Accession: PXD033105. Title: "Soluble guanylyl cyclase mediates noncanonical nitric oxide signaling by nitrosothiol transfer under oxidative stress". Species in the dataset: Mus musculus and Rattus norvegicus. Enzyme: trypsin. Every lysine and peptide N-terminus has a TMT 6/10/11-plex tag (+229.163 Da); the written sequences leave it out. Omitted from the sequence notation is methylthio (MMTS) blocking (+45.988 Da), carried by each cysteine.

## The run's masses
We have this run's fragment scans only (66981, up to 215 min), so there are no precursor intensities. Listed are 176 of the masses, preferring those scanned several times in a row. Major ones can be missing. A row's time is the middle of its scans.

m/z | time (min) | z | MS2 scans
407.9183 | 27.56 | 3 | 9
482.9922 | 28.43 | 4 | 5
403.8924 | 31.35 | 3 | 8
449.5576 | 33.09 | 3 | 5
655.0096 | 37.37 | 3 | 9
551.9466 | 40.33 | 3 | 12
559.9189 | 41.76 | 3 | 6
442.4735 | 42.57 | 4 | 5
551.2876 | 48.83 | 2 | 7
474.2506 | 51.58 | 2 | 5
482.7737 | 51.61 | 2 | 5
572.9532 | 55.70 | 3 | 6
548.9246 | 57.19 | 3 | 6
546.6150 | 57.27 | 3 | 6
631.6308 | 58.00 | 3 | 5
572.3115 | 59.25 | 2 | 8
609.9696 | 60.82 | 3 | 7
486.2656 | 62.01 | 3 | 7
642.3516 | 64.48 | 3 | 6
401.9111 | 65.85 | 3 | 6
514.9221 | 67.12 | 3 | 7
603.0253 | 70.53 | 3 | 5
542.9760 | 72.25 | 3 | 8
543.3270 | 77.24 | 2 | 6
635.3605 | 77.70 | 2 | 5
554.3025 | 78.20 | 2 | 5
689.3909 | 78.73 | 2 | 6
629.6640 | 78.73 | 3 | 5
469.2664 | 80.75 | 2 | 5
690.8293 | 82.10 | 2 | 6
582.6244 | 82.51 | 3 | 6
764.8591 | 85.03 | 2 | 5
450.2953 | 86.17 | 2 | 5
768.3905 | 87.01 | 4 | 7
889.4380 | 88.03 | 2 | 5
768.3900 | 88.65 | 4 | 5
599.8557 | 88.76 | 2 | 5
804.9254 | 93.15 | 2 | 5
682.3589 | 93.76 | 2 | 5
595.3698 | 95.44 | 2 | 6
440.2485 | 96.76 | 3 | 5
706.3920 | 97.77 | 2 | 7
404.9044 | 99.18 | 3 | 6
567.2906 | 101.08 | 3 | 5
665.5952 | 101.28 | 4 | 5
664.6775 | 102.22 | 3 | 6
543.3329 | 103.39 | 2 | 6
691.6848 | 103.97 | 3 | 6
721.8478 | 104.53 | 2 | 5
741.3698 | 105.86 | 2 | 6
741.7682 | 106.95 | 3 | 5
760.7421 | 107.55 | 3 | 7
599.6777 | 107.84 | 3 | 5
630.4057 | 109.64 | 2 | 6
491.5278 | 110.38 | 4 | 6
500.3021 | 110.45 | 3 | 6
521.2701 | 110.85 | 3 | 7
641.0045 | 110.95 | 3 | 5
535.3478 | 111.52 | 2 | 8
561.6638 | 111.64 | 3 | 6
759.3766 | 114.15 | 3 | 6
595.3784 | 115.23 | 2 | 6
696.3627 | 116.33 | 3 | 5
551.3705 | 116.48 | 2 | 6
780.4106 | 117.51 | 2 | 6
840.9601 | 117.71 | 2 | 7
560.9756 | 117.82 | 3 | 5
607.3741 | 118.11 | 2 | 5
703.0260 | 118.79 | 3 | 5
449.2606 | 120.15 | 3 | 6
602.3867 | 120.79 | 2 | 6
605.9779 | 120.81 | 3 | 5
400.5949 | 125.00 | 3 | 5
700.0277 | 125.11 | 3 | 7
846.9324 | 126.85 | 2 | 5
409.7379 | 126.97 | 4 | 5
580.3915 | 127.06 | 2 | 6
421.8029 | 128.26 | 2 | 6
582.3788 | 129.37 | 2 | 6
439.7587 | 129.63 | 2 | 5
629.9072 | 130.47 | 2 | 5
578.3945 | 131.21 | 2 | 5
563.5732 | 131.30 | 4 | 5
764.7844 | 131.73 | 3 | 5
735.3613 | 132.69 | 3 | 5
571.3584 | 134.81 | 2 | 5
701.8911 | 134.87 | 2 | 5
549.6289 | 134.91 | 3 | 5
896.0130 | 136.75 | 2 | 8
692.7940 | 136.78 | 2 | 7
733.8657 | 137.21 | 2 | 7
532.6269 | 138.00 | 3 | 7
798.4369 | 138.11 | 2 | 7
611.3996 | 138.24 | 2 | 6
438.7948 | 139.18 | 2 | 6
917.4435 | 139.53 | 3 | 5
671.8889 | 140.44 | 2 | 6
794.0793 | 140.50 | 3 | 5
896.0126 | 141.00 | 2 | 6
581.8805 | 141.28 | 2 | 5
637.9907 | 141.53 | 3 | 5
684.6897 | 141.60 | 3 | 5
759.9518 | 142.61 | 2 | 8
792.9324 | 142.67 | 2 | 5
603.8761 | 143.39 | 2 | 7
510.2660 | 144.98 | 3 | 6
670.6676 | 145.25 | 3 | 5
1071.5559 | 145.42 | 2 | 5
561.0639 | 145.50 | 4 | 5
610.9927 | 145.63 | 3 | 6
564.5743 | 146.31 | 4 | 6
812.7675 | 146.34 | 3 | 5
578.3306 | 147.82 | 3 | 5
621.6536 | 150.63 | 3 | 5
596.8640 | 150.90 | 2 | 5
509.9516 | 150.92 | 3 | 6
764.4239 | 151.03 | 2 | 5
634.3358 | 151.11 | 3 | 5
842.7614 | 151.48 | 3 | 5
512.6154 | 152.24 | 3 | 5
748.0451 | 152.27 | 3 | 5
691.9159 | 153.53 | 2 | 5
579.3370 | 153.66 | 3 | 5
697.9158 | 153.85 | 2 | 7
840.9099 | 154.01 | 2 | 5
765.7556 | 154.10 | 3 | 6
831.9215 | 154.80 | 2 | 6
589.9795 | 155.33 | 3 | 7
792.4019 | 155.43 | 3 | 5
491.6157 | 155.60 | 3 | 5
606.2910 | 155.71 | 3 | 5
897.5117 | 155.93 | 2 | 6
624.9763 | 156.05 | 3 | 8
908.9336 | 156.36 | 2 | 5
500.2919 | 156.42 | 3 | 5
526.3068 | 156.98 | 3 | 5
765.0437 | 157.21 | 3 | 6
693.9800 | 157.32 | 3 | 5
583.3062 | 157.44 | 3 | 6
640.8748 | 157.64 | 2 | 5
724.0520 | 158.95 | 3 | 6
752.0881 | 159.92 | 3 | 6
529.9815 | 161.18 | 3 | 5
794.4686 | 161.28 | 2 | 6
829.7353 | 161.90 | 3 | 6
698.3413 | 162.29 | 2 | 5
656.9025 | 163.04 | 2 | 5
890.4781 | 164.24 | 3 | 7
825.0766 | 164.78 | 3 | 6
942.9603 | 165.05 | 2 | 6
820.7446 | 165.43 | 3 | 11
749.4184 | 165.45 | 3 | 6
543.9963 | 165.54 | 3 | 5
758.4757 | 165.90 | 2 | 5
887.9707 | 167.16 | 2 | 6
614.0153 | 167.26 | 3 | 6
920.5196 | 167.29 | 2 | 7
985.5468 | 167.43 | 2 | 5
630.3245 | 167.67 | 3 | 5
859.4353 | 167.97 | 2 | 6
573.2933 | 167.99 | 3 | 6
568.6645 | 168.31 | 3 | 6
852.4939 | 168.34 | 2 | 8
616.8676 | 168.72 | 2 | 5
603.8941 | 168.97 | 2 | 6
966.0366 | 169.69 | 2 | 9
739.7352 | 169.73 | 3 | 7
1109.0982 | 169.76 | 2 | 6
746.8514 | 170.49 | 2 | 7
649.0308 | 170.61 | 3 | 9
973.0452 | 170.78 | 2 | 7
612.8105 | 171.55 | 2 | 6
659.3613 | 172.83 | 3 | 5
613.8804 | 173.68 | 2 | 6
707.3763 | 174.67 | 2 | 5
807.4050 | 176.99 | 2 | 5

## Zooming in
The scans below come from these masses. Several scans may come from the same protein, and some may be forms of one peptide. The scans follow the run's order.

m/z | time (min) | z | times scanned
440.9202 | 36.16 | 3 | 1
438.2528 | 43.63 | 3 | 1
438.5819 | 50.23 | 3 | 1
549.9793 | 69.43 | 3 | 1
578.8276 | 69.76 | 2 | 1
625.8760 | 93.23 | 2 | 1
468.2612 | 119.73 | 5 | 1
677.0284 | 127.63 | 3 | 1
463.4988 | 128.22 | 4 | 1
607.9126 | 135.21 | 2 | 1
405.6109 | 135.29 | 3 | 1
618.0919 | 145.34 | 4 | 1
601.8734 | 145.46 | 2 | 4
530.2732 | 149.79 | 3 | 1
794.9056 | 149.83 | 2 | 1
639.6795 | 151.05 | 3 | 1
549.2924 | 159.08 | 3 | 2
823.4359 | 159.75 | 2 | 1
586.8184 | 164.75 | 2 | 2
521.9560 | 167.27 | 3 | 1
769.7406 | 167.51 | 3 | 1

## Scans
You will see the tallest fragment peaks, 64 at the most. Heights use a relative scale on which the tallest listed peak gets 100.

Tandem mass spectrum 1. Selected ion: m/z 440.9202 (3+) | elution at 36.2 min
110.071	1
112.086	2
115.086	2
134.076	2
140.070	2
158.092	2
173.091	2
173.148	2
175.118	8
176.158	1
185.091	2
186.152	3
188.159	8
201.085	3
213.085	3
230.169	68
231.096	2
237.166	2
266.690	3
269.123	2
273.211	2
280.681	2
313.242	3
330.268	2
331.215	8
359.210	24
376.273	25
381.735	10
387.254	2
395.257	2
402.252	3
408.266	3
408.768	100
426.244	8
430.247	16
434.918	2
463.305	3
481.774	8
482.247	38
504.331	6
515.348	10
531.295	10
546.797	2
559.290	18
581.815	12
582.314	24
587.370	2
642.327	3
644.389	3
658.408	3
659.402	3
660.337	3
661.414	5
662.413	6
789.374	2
First choice: EAETERK, 99%
Protein: Erlin-2 (Erlin2, B5DEH2, Rattus norvegicus) (or a close relative)
Matched peaks:
cleaved tag: 230.17
y1: 376.27
b1: 359.21
b3: 559.29
b2: 430.25
y2-NH3: 515.35
y4^2+: 381.74
a3: 531.30
y3^2+: 331.22
y6^2+: 481.77
y3: 661.41
y2^2+: 266.69
y3-NH3: 644.39
b4: 660.34
b4-H2O: 642.33
a2: 402.25
b5: 789.37
p-H2O^3+: 434.92
imm(R-NH3): 112.09

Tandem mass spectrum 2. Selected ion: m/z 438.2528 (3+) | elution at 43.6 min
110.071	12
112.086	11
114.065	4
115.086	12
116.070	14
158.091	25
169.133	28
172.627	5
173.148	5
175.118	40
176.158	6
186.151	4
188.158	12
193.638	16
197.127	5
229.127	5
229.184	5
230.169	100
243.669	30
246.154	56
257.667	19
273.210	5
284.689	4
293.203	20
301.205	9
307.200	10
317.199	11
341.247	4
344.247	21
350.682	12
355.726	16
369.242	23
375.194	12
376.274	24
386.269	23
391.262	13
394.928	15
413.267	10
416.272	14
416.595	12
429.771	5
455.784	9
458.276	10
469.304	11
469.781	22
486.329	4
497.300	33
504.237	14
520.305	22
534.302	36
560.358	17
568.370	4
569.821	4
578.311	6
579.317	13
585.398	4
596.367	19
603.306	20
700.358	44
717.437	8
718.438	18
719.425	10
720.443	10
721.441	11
First choice: RQVPVEEAR, 99%
Protein: Ras-related protein Ral-B (Ralb, P36860, Rattus norvegicus)
Matched peaks:
cleaved tag: 230.17
y2: 246.15
y6: 700.36
y1: 175.12
b7^2+: 534.30
b2-NH3: 497.30
int VP-CO: 169.13
y1-NH3: 158.09
b1: 386.27
b6^2+: 469.78
y5: 603.31
b2^2+: 257.67
b3-NH3: 596.37
b1^2+: 193.64
b4^2+: 355.73
y4: 504.24
y3: 375.19
y6^2+: 350.68
imm(R-NH3): 112.09
b3^2+: 307.20
int VP: 197.13
y2-NH3: 229.13
a2: 486.33
b8^2+: 569.82
a3: 585.40

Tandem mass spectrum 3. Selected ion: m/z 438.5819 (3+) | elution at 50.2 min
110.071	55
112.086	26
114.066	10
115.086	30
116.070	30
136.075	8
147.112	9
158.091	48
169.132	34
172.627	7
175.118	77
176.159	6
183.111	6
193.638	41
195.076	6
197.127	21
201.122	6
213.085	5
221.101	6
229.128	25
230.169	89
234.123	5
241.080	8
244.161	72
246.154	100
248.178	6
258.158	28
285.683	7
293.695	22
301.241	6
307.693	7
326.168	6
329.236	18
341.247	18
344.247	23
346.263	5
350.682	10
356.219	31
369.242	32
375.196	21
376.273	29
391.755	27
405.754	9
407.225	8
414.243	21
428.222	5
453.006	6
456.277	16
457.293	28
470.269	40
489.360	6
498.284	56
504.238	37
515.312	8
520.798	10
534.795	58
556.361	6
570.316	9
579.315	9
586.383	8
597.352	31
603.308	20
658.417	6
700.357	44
Compared with scan 2, this peptide measures about 0.99 Da heavier. The peaks in common include scan 2's b1^2+, y1, y2, y3, y4, y5, y6 and y6^2+. Moved by the same mass, divided by the ion's charge: scan 2's b2^2+ to 258.16, b3^2+ to 307.69, b4^2+ to 356.22, b6^2+ to 470.27, b7^2+ to 534.80.
First choice: RQ[+0.9840]VPVEEAR, 99%
Protein: Ras-related protein Ral-B (Ralb, P36860, Rattus norvegicus)
Matched peaks:
y2: 246.15
cleaved tag: 230.17
y1: 175.12
b7^2+: 534.80
b2-NH3: 498.28
y1-NH3: 158.09
y6: 700.36
b1^2+: 193.64
b6^2+: 470.27
y4: 504.24
int VP-CO: 169.13
b4^2+: 356.22
b3-NH3: 597.35
b2^2+: 258.16
imm(R-NH3): 112.09
y2-NH3: 229.13
int VP: 197.13
y3: 375.20
y5: 603.31
y6^2+: 350.68
b8^2+: 570.32
b5^2+: 405.75
b2: 515.31
a3: 586.38
b3^2+: 307.69
int Q[+0.9840]VP: 326.17
y6^3+: 234.12

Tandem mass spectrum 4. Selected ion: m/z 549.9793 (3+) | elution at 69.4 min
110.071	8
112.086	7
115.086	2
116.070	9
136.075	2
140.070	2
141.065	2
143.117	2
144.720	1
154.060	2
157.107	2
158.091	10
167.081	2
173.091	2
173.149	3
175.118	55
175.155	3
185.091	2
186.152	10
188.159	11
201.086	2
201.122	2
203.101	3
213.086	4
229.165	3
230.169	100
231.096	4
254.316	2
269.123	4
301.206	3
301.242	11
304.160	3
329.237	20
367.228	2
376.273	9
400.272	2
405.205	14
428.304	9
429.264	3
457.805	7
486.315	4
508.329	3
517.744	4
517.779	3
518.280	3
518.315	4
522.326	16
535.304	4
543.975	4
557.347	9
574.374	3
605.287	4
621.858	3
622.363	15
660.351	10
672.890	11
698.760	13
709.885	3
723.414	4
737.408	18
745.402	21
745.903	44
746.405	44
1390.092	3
First choice: VVEKEAETER, 99%
Protein: Erlin-2 (Erlin2, B5DEH2, Rattus norvegicus) (or a close relative)
Matched peaks:
cleaved tag: 230.17
y1: 175.12
b1: 329.24
b9^2+: 737.41
b5^2+: 522.33
b7^2+: 622.36
y3: 405.21
a1: 301.24
b8^2+: 672.89
y9^2+: 660.35
y1-NH3: 158.09
b3: 557.35
b2: 428.30
imm(R-NH3): 112.09
b4^2+: 457.81
p-H2O^3+: 543.98
y5: 605.29
y2: 304.16
y1-H2O: 157.11

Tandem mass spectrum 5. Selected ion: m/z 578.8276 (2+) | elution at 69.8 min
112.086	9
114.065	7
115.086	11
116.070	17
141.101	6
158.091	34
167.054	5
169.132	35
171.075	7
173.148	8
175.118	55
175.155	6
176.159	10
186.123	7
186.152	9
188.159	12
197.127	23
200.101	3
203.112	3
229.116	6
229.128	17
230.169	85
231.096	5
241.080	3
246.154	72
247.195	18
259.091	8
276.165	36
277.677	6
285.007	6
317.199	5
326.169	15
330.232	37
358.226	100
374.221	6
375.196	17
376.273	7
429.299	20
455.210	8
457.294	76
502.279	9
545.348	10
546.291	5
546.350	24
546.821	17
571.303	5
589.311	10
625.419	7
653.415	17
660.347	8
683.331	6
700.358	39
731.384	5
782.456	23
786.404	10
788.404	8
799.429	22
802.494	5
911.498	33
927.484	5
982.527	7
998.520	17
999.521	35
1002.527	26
Against scan 2, this peptide measures about 156.10 Da lighter. The peaks in common include that scan's y1, y2, y3 and y6.
First choice: QVPVEEAR, 99%
Protein: Ras-related protein Ral-B (Ralb, P36860, Rattus norvegicus)
Matched peaks:
b1: 358.23
cleaved tag: 230.17
b2: 457.29
y2: 246.15
y1: 175.12
y6: 700.36
a1: 330.23
int VP-CO: 169.13
y1-NH3: 158.09
b6: 911.50
b5: 782.46
int VP: 197.13
y7: 799.43
a2: 429.30
b4: 653.42
y2-NH3: 229.13
y3: 375.20
int PVE: 326.17
imm(R-NH3): 112.09
int PVEE: 455.21
int EE: 259.09
b7: 982.53
a4: 625.42
int VE: 229.12
y6-NH3: 683.33
int EE-CO: 231.10
int EE-H2O: 241.08

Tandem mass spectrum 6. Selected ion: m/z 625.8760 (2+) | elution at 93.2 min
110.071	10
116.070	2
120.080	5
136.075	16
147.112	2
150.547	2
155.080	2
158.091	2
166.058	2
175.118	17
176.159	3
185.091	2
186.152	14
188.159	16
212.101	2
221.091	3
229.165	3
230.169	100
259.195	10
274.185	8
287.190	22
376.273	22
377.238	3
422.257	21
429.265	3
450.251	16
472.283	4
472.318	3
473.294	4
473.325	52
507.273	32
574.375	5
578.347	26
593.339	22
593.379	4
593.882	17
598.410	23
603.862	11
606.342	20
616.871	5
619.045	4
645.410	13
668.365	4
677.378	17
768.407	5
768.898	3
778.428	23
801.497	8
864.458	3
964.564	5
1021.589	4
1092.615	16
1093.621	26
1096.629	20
First choice: GYGVATPK, 99%
Protein: Glutamate receptor 3 (Gria3, P19492, Rattus norvegicus) (or a close relative)
Matched peaks:
cleaved tag: 230.17
y2: 473.33
b3: 507.27
a4: 578.35
b6: 778.43
y1: 376.27
b1: 287.19
a2: 422.26
b4: 606.34
b5: 677.38
imm(Y): 136.08
b2: 450.25
y4: 645.41
a1: 259.20
y6: 801.50
p-H2O^2+: 616.87
y3: 574.38
y7: 964.56
int YG: 221.09

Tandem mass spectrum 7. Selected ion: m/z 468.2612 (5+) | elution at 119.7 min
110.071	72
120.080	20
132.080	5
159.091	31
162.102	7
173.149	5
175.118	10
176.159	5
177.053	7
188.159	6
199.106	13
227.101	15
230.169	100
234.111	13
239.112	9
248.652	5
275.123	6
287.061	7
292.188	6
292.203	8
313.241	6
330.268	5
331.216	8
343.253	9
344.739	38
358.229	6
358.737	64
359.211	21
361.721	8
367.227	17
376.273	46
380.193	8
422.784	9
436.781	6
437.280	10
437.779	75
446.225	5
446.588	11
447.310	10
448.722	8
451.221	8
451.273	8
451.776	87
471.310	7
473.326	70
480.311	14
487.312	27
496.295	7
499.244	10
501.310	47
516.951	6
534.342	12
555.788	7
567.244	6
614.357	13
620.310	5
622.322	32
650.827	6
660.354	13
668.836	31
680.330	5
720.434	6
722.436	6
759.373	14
First choice: EKWVPEITHHCPK, 99%
Protein: Cell division control protein 42 homolog (Cdc42, Q8CFN2, Rattus norvegicus)
Matched peaks:
cleaved tag: 230.17
b3^2+: 451.78
imm(H): 110.07
y2: 473.33
b2^2+: 358.74
b4^2+: 501.31
y1: 376.27
y3: 622.32
y9^2+: 668.84
imm(W): 159.09
b1: 359.21
int PE: 227.10
y4: 759.37
b6^2+: 614.36
y12^3+: 660.35
int PE-CO: 199.11
y6^2+: 499.24
int TH: 239.11
y4^2+: 380.19
a1: 331.22
y5^2+: 448.72
y7^2+: 555.79
int HC: 287.06
int HH: 275.12
y8^2+: 620.31
y9^3+: 446.23

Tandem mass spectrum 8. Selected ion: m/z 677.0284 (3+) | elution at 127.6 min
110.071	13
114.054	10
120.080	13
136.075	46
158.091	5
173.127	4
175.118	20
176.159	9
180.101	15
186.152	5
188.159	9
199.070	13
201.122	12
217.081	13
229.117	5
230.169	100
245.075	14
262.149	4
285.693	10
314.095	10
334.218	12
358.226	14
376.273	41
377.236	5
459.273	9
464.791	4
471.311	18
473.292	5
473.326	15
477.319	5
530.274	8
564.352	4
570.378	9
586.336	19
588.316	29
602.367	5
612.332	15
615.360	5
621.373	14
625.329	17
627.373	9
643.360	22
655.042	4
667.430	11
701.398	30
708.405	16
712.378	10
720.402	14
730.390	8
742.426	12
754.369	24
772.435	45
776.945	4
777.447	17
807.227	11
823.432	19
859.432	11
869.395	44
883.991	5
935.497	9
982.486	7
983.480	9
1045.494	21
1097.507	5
First choice: QTEIAYGTLDSGSTK, 99%
Protein: Glutamate receptor 3 (Gria3, P19492, Rattus norvegicus) (or a close relative)
Matched peaks:
cleaved tag: 230.17
imm(Y): 136.08
b5: 772.44
y1: 376.27
b4: 701.40
b3: 588.32
y6: 823.43
y5: 708.41
y4: 621.37
b1: 358.23
y12-H2O^2+: 712.38
b6: 935.50
b2: 459.27
y2: 477.32
y3: 564.35

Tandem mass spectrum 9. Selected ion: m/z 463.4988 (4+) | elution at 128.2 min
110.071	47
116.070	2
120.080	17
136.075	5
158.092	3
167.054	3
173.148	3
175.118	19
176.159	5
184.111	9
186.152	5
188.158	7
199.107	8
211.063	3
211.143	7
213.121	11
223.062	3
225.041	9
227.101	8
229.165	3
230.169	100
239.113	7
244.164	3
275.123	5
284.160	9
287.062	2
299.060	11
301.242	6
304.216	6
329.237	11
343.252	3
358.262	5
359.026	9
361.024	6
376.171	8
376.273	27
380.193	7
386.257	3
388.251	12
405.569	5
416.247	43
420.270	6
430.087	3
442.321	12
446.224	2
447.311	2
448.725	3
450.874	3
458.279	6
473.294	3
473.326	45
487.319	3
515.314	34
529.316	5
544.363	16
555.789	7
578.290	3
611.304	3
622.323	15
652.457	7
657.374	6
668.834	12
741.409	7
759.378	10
Compared with scan 7, the neutral mass is about 486.30 Da lighter. Recurring here: that scan's y2, y3, y4, y4^2+, y5^2+, y7^2+, y9^2+ and y9^3+.
First choice: WVPEITHHCPK, 99%
Protein: Cell division control protein 42 homolog (Cdc42, Q8CFN2, Rattus norvegicus)
Matched peaks:
cleaved tag: 230.17
imm(H): 110.07
y2: 473.33
b1: 416.25
b2: 515.31
y1: 376.27
y3: 622.32
a1: 388.25
y9^2+: 668.83
y4: 759.38
int PE-CO: 199.11
int THH: 376.17
int PE: 227.10
int TH: 239.11
b4: 741.41
y7^2+: 555.79
y4^2+: 380.19
int HH: 275.12
y1-H2O: 358.26
y8-H2O^2+: 611.30
int PEITH: 578.29
a2: 487.32
y5^2+: 448.73
int HC: 287.06
y9^3+: 446.22

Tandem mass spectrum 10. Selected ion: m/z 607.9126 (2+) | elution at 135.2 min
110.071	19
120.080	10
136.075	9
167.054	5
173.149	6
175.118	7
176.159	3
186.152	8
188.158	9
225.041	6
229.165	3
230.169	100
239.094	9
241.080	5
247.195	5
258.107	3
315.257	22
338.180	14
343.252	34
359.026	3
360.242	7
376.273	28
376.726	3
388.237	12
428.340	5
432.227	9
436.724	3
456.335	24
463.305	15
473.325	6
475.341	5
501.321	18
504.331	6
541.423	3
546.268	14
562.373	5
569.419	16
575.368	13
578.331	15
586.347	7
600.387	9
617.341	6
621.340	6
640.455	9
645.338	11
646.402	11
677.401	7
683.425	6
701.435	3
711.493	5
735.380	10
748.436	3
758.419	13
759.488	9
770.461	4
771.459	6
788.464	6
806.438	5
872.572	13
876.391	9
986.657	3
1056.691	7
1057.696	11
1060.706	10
First choice: LLIAAQK, 99%
Protein: Erlin-2 (Erlin2, B5DEH2, Rattus norvegicus) (or a close relative)
Matched peaks:
cleaved tag: 230.17
b1: 343.25
y1: 376.27
b2: 456.34
a1: 315.26
b3: 569.42
y6: 872.57
y3: 575.37
y4: 646.40
y5: 759.49
b4: 640.46
y2: 504.33
a2: 428.34
b5: 711.49
a3: 541.42
Probably mixed in: SDNVLLGM[+15.9949]EGSVK [z=3] - b2 432.23, y2 475.34, b3 546.27, y3 562.37, b4 645.34, y5 748.44, b5 758.42

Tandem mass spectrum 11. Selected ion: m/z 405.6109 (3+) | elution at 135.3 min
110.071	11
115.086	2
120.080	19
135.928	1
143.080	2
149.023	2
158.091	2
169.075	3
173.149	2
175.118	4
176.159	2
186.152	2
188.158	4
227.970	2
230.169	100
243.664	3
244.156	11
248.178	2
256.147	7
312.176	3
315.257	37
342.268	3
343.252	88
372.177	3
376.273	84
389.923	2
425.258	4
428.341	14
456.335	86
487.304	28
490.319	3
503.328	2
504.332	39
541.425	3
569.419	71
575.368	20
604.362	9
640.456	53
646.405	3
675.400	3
The same neutral mass as scan 10, in a different charge state and at about the same time. Recurring here: scan 10's b1, b2, b3, b4, y1, y2, y3 and y4.
First choice: LLIAAQK, 99%
Protein: Erlin-2 (Erlin2, B5DEH2, Rattus norvegicus) (or a close relative)
Matched peaks:
cleaved tag: 230.17
b1: 343.25
b2: 456.34
y1: 376.27
b3: 569.42
b4: 640.46
y2: 504.33
a1: 315.26
y2-NH3: 487.30
y3: 575.37
a2: 428.34
y2-NH3^2+: 244.16
a3: 541.43
y4: 646.41
int AA-CO: 115.09
int AA: 143.08

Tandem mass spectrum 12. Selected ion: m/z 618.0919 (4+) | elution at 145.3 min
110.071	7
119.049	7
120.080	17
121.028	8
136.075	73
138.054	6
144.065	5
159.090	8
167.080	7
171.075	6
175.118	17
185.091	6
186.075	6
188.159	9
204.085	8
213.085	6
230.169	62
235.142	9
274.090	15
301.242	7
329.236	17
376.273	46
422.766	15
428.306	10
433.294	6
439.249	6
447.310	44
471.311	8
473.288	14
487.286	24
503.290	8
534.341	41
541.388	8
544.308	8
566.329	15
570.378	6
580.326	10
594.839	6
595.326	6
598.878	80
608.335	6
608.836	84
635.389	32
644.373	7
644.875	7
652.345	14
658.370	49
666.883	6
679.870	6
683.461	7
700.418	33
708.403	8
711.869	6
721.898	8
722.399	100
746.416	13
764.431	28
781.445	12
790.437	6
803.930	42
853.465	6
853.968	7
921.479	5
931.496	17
First choice: GKAEEWGVQYVETSAK, 99%
Protein: Ras-related protein Ral-B (Ralb, P36860, Rattus norvegicus)
Matched peaks:
b9^2+: 722.40
b7^2+: 608.84
imm(Y): 136.08
cleaved tag: 230.17
b8^2+: 658.37
y1: 376.27
y2: 447.31
b10^2+: 803.93
y3: 534.34
y4: 635.39
y5: 764.43
b5^2+: 487.29
b4^2+: 422.77
y5-H2O: 746.42
b6^2+: 580.33
imm(W): 159.09
b11^2+ iso1: 853.97
b11^2+: 853.47

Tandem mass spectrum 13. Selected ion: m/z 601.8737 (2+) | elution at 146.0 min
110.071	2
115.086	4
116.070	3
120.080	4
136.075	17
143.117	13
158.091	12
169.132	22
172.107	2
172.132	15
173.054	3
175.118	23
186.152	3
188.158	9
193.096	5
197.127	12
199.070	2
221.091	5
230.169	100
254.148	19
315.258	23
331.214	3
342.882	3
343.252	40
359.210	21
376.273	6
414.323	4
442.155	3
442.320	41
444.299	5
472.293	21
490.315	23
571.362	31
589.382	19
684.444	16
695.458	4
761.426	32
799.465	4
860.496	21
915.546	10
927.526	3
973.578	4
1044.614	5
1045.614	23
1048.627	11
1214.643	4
First choice: no reliable match

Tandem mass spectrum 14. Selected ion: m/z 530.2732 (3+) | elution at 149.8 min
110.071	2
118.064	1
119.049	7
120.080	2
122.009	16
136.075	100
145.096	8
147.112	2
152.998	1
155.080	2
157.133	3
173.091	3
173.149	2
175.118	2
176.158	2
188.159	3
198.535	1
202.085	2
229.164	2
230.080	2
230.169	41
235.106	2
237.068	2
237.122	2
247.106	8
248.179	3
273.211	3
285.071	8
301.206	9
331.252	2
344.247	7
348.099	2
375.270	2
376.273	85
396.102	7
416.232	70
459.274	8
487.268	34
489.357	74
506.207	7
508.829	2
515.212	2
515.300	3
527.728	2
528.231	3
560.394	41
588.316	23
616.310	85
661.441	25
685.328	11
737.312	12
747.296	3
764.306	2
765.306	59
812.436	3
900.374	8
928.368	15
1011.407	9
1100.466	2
First choice: ADAECYTALK, 99%
Protein: Erlin-2 (Erlin2, B5DEH2, Rattus norvegicus)
Matched peaks:
imm(Y): 136.08
b4: 616.31
y1: 376.27
y2: 489.36
b2: 416.23
b5: 765.31
cleaved tag: 230.17
y3: 560.39
b3: 487.27
y4: 661.44
a4: 588.32
b6: 928.37
a5: 737.31
b7-H2O: 1011.41
b1: 301.21
int TA-CO: 145.10
a6: 900.37
a3: 459.27
int TA: 173.09
a1: 273.21
b5-H2O: 747.30
int TA-H2O: 155.08

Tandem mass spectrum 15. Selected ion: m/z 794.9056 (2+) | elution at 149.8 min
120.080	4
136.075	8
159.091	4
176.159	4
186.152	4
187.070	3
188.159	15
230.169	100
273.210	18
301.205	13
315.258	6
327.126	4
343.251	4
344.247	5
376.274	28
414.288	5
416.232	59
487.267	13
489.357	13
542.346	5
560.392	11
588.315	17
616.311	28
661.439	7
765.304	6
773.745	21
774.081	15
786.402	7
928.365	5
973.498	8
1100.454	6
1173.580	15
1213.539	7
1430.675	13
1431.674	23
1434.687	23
The same neutral mass as scan 14, in a different charge state and at about the same time. Shared peaks include that scan's b3, b4, b5, b6, y1, y2, y3 and y4.
First choice: ADAECYTALK, 99%
Protein: Erlin-2 (Erlin2, B5DEH2, Rattus norvegicus)
Matched peaks:
cleaved tag: 230.17
b2: 416.23
b4: 616.31
y1: 376.27
a1: 273.21
a4: 588.32
y8: 1173.58
b3: 487.27
y2: 489.36
b1: 301.21
y3: 560.39
imm(Y): 136.08
y6: 973.50
p-NH3^2+: 786.40
y4: 661.44
b9: 1213.54
b5: 765.30
b8: 1100.45
b6: 928.37
int DA: 187.07

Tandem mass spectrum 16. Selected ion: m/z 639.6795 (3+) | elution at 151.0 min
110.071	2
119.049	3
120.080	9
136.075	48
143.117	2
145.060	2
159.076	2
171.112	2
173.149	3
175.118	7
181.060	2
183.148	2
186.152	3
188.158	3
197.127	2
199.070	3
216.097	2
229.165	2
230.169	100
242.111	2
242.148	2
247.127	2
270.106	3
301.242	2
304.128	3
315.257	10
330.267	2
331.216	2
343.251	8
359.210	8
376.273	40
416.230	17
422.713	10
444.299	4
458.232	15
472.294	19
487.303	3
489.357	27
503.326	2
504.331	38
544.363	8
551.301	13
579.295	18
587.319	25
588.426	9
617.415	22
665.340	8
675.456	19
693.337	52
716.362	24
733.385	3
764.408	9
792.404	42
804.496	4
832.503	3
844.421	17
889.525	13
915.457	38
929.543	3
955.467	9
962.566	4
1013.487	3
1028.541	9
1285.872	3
First choice: EGYNVYGTESVKI, 99%
Protein: Glutamate receptor 3 (Gria3, P19492, Rattus norvegicus)
Matched peaks:
cleaved tag: 230.17
b4: 693.34
imm(Y): 136.08
b5: 792.40
y2: 489.36
y4: 675.46
b3: 579.30
b2: 416.23
a3: 551.30
y3: 588.43
b6: 955.47
a5: 764.41
int SVK: 544.36
a4: 665.34
b1: 359.21
y7: 962.57
y5: 804.50
a1: 331.22
Probably mixed in: IEDEQALGSQLQK [z=3] - y1 376.27, b2 472.29, y2 504.33, b3 587.32, y3 617.42, b4 716.36, y5 832.50, b5 844.42, y6 889.53, b6 915.46, b7 1028.54

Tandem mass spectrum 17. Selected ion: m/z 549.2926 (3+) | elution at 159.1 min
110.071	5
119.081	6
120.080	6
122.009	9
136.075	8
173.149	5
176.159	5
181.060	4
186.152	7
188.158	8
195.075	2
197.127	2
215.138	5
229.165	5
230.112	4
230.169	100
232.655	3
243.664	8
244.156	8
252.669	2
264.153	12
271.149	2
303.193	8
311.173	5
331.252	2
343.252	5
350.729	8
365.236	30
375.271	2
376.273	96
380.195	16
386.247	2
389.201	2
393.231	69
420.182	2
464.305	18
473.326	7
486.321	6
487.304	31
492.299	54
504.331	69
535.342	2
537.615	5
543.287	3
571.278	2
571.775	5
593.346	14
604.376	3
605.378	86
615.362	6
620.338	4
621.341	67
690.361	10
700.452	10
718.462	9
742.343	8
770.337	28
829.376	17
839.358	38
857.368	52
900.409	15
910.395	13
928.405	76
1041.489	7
First choice: YVECSALTQK, 99%
Protein: Cell division control protein 42 homolog (Cdc42, Q8CFN2, Rattus norvegicus) (or a close relative)
Matched peaks:
cleaved tag: 230.17
y1: 376.27
y3: 605.38
b6: 928.41
b1: 393.23
y2: 504.33
b3: 621.34
b2: 492.30
b5: 857.37
b5-H2O: 839.36
y2-NH3: 487.30
a1: 365.24
b4: 770.34
a2: 464.31
a5: 829.38
a6: 900.41
a3: 593.35
b6-H2O: 910.40
y4-H2O: 700.45
y4: 718.46
imm(Y): 136.08
y2-NH3^2+: 244.16
y3^2+: 303.19
y4-H2O^2+: 350.73
a4: 742.34
b7: 1041.49
y2-H2O: 486.32
int LT: 215.14
int TQ: 230.11
p-H2O^3+: 543.29
y5-H2O^2+: 386.25
int LT-H2O: 197.13
y2^2+: 252.67

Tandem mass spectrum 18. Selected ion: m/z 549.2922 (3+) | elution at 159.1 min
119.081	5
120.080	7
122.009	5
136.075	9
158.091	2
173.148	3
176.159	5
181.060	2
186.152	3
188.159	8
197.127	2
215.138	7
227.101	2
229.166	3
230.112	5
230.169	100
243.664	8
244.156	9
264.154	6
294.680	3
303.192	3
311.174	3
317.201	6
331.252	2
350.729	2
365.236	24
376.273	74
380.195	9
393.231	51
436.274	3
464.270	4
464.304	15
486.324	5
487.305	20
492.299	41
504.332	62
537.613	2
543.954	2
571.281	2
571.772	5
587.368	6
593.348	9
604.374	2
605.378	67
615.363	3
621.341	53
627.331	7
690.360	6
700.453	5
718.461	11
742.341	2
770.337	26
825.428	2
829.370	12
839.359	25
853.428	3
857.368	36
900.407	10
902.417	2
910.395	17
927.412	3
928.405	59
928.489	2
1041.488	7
Same precursor as scan 17 and at about the same time. The peaks in common include that scan's b5, b6, b7, y1, y2, y3, y3^2+ and y4.
First choice: YVECSALTQK, 99%
Protein: Cell division control protein 42 homolog (Cdc42, Q8CFN2, Rattus norvegicus) (or a close relative)
Matched peaks:
cleaved tag: 230.17
y1: 376.27
y3: 605.38
y2: 504.33
b6: 928.41
b3: 621.34
b1: 393.23
b2: 492.30
b5: 857.37
b4: 770.34
b5-H2O: 839.36
a1: 365.24
y2-NH3: 487.31
b6-H2O: 910.40
a2: 464.30
a5: 829.37
y4: 718.46
a6: 900.41
imm(Y): 136.08
a3: 593.35
y2-NH3^2+: 244.16
b7: 1041.49
int LT: 215.14
y3-H2O: 587.37
y4-H2O: 700.45
int TQ: 230.11
y2-H2O: 486.32
y3^2+: 303.19
y3-NH3^2+: 294.68
a4: 742.34
y4-H2O^2+: 350.73
int LT-H2O: 197.13

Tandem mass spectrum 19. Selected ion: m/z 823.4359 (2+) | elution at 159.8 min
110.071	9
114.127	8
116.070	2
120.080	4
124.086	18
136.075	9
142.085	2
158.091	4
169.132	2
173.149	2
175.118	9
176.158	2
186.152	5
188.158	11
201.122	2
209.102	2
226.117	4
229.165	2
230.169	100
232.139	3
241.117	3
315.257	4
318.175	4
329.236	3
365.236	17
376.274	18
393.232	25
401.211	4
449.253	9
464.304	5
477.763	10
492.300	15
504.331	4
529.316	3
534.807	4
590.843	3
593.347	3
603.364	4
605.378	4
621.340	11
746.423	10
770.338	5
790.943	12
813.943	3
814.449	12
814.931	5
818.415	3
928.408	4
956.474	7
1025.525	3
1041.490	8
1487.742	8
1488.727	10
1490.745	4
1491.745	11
Same neutral mass as scan 17, in a different charge state. The peaks in common include that scan's b2, b3, b4, b6, b7, y1, y2 and y3.
First choice: YVECSALTQK, 99%
Protein: Cell division control protein 42 homolog (Cdc42, Q8CFN2, Rattus norvegicus) (or a close relative)
Matched peaks:
cleaved tag: 230.17
b1: 393.23
y1: 376.27
a1: 365.24
b2: 492.30
b3: 621.34
imm(Y): 136.08
b7: 1041.49
b4: 770.34
a2: 464.30
b6: 928.41
y3: 605.38
y2: 504.33
a3: 593.35
y7: 1025.53

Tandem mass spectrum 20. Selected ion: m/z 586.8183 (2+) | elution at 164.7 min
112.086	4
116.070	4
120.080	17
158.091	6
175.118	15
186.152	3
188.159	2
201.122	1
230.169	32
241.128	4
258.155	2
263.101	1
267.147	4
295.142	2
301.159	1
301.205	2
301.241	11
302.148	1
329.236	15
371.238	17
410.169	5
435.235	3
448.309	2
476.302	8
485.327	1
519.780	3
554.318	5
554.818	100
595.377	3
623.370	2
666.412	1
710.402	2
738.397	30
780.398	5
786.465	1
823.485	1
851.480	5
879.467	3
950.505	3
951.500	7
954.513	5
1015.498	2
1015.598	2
First choice: VFFDLM[+15.9949]R, 99%
Protein: Ras-related protein Ral-B (Ralb, P36860, Rattus norvegicus) (or a close relative)
Matched peaks:
p-CH4SO^2+: 554.82
cleaved tag: 230.17
b4: 738.40
imm(F): 120.08
y3-CH4SO: 371.24
b1: 329.24
y1: 175.12
a1: 301.24
b2: 476.30
y1-NH3: 158.09
y6-CH4SO: 780.40
b5: 851.48
int FFD: 410.17
imm(R-NH3): 112.09
a3: 595.38
y3: 435.24
b3: 623.37
a4: 710.40
a2: 448.31
y2-CH4SO: 258.16
a5: 823.49

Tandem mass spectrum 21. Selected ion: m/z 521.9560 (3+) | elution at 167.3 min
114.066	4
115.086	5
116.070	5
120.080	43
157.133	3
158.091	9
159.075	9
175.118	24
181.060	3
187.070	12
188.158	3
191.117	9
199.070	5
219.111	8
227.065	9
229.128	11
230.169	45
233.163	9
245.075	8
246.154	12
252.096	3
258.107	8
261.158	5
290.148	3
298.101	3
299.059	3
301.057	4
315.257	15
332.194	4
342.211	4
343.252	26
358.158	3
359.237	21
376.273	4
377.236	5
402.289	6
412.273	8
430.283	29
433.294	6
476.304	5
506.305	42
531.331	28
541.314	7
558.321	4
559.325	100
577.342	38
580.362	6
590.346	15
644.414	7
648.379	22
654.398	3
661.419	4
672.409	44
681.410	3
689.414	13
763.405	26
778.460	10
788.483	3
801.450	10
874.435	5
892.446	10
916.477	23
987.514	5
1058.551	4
First choice: ISEIEDAAFLAR, 99%
Protein: Erlin-2 (Erlin2, B5DEH2, Rattus norvegicus) (or a close relative)
Matched peaks:
b3: 559.33
cleaved tag: 230.17
b4: 672.41
imm(F): 120.08
y4: 506.31
y5: 577.34
b2: 430.28
a3: 531.33
b1: 343.25
y7: 763.41
y1: 175.12
b6: 916.48
y6: 648.38
y3: 359.24
a1: 315.26
y2: 246.15
int DA: 187.07
y2-NH3: 229.13
b5: 801.45
y8: 892.45
int ED-H2O: 227.07
y1-NH3: 158.09
int AF-CO: 191.12
int FL-CO: 233.16
int DA-CO: 159.08
int DAA: 258.11
b2-H2O: 412.27
int ED: 245.08
int AF: 219.11
b3-H2O: 541.31
a4: 644.41
a2: 402.29
y8-H2O: 874.44
b7: 987.51
int FL: 261.16
y3-NH3: 342.21
b8: 1058.55
int AFL: 332.19
int AAF: 290.15
b4-H2O: 654.40
int IED: 358.16

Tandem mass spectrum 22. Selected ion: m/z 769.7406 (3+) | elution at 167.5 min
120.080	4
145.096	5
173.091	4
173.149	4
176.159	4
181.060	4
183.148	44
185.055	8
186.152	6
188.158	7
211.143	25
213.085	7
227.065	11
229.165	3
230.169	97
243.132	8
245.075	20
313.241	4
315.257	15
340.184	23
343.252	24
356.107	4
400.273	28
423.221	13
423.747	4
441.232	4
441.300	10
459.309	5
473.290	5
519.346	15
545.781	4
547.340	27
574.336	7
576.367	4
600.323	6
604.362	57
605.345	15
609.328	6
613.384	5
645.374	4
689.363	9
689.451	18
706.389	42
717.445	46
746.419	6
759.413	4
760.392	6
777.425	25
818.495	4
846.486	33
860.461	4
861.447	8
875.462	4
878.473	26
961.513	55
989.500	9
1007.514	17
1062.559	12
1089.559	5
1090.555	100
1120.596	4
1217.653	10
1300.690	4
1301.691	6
First choice: LGFGLEDEPLETATKDN, 99%
Protein: Erlin-2 (Erlin2, B5DEH2, Rattus norvegicus)
Matched peaks:
b8: 1090.56
cleaved tag: 230.17
b4: 604.36
b7: 961.51
b5: 717.45
int PL-CO: 183.15
y4: 706.39
b6: 846.49
b2: 400.27
b3: 547.34
y6: 878.47
int PL: 211.14
y5: 777.43
b1: 343.25
int EPL: 340.18
int ED: 245.08
a5: 689.45
y7: 1007.51
a3: 519.35
a1: 315.26
y3: 605.35
a8: 1062.56
int ED-H2O: 227.07
int TK-H2O: 441.30
y9: 1217.65
y7-H2O: 989.50
y4-NH3: 689.36
int LE: 243.13
y6-NH3: 861.45
int TKD: 574.34
y9^2+: 609.33
y9-H2O^2+: 600.32
y5-NH3: 760.39
int KD: 473.29
int TK: 459.31
int TA-CO: 145.10
y6-H2O: 860.46
a6: 818.50
int ATKD: 645.37
int PLET: 441.23
y8: 1120.60
int TA: 173.09
a4: 576.37
b10: 1300.69
y5-H2O: 759.41
imm(F): 120.08

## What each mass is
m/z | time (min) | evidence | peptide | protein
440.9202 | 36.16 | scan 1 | EAETERK | Erlin2 (or a close relative)
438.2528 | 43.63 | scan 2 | RQVPVEEAR | Ralb
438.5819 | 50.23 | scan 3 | RQ[+0.9840]VPVEEAR | Ralb
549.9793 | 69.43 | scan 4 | VVEKEAETER | Erlin2 (or a close relative)
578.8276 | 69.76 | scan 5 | QVPVEEAR | Ralb
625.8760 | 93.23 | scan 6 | GYGVATPK | Gria3 (or a close relative)
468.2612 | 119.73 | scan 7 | EKWVPEITHHCPK | Cdc42
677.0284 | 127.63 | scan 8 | QTEIAYGTLDSGSTK | Gria3 (or a close relative)
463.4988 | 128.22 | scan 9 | WVPEITHHCPK | Cdc42
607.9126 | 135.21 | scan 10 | LLIAAQK | Erlin2 (or a close relative)
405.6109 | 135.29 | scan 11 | LLIAAQK | Erlin2 (or a close relative)
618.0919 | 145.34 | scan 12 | GKAEEWGVQYVETSAK | Ralb
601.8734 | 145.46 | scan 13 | unknown | -
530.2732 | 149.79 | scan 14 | ADAECYTALK | Erlin2
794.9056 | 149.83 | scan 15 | ADAECYTALK | Erlin2
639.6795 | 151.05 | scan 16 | EGYNVYGTESVKI | Gria3
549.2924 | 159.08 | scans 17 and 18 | YVECSALTQK | Cdc42 (or a close relative)
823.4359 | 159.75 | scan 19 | YVECSALTQK | Cdc42 (or a close relative)
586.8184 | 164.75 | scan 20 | VFFDLM[+15.9949]R | Ralb (or a close relative)
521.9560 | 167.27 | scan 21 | ISEIEDAAFLAR | Erlin2 (or a close relative)
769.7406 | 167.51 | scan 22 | LGFGLEDEPLETATKDN | Erlin2

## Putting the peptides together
- Scans 1, 4, 10, 11, 14, 15, 21 and 22: 6 peptides of Erlin-2 (Erlin2, B5DEH2, Rattus norvegicus). These scans cover residues 193-199, 202-212, 242-253, 258-267 and 323-339 of its 339 residues. 4 of the peptides could also come from a close relative.
- Scans 2, 3, 5, 12 and 20: 4 peptides of Ras-related protein Ral-B (Ralb, P36860, Rattus norvegicus). These scans cover residues 136-160 and 168-174 of its 206 residues. 1 of the peptides could also come from a close relative.
- Scans 6, 8 and 16: 3 peptides of Glutamate receptor 3 (Gria3, P19492, Rattus norvegicus). These scans cover residues 668-682, 757-764 and 876-888 of its 888 residues. 2 of the peptides could also come from a close relative.
- Scans 7, 9, 17, 18 and 19: 3 peptides of Cell division control protein 42 homolog (Cdc42, Q8CFN2, Rattus norvegicus). These scans cover residues 95-107 and 154-163 of its 191 residues. 1 of the peptides could also come from a close relative.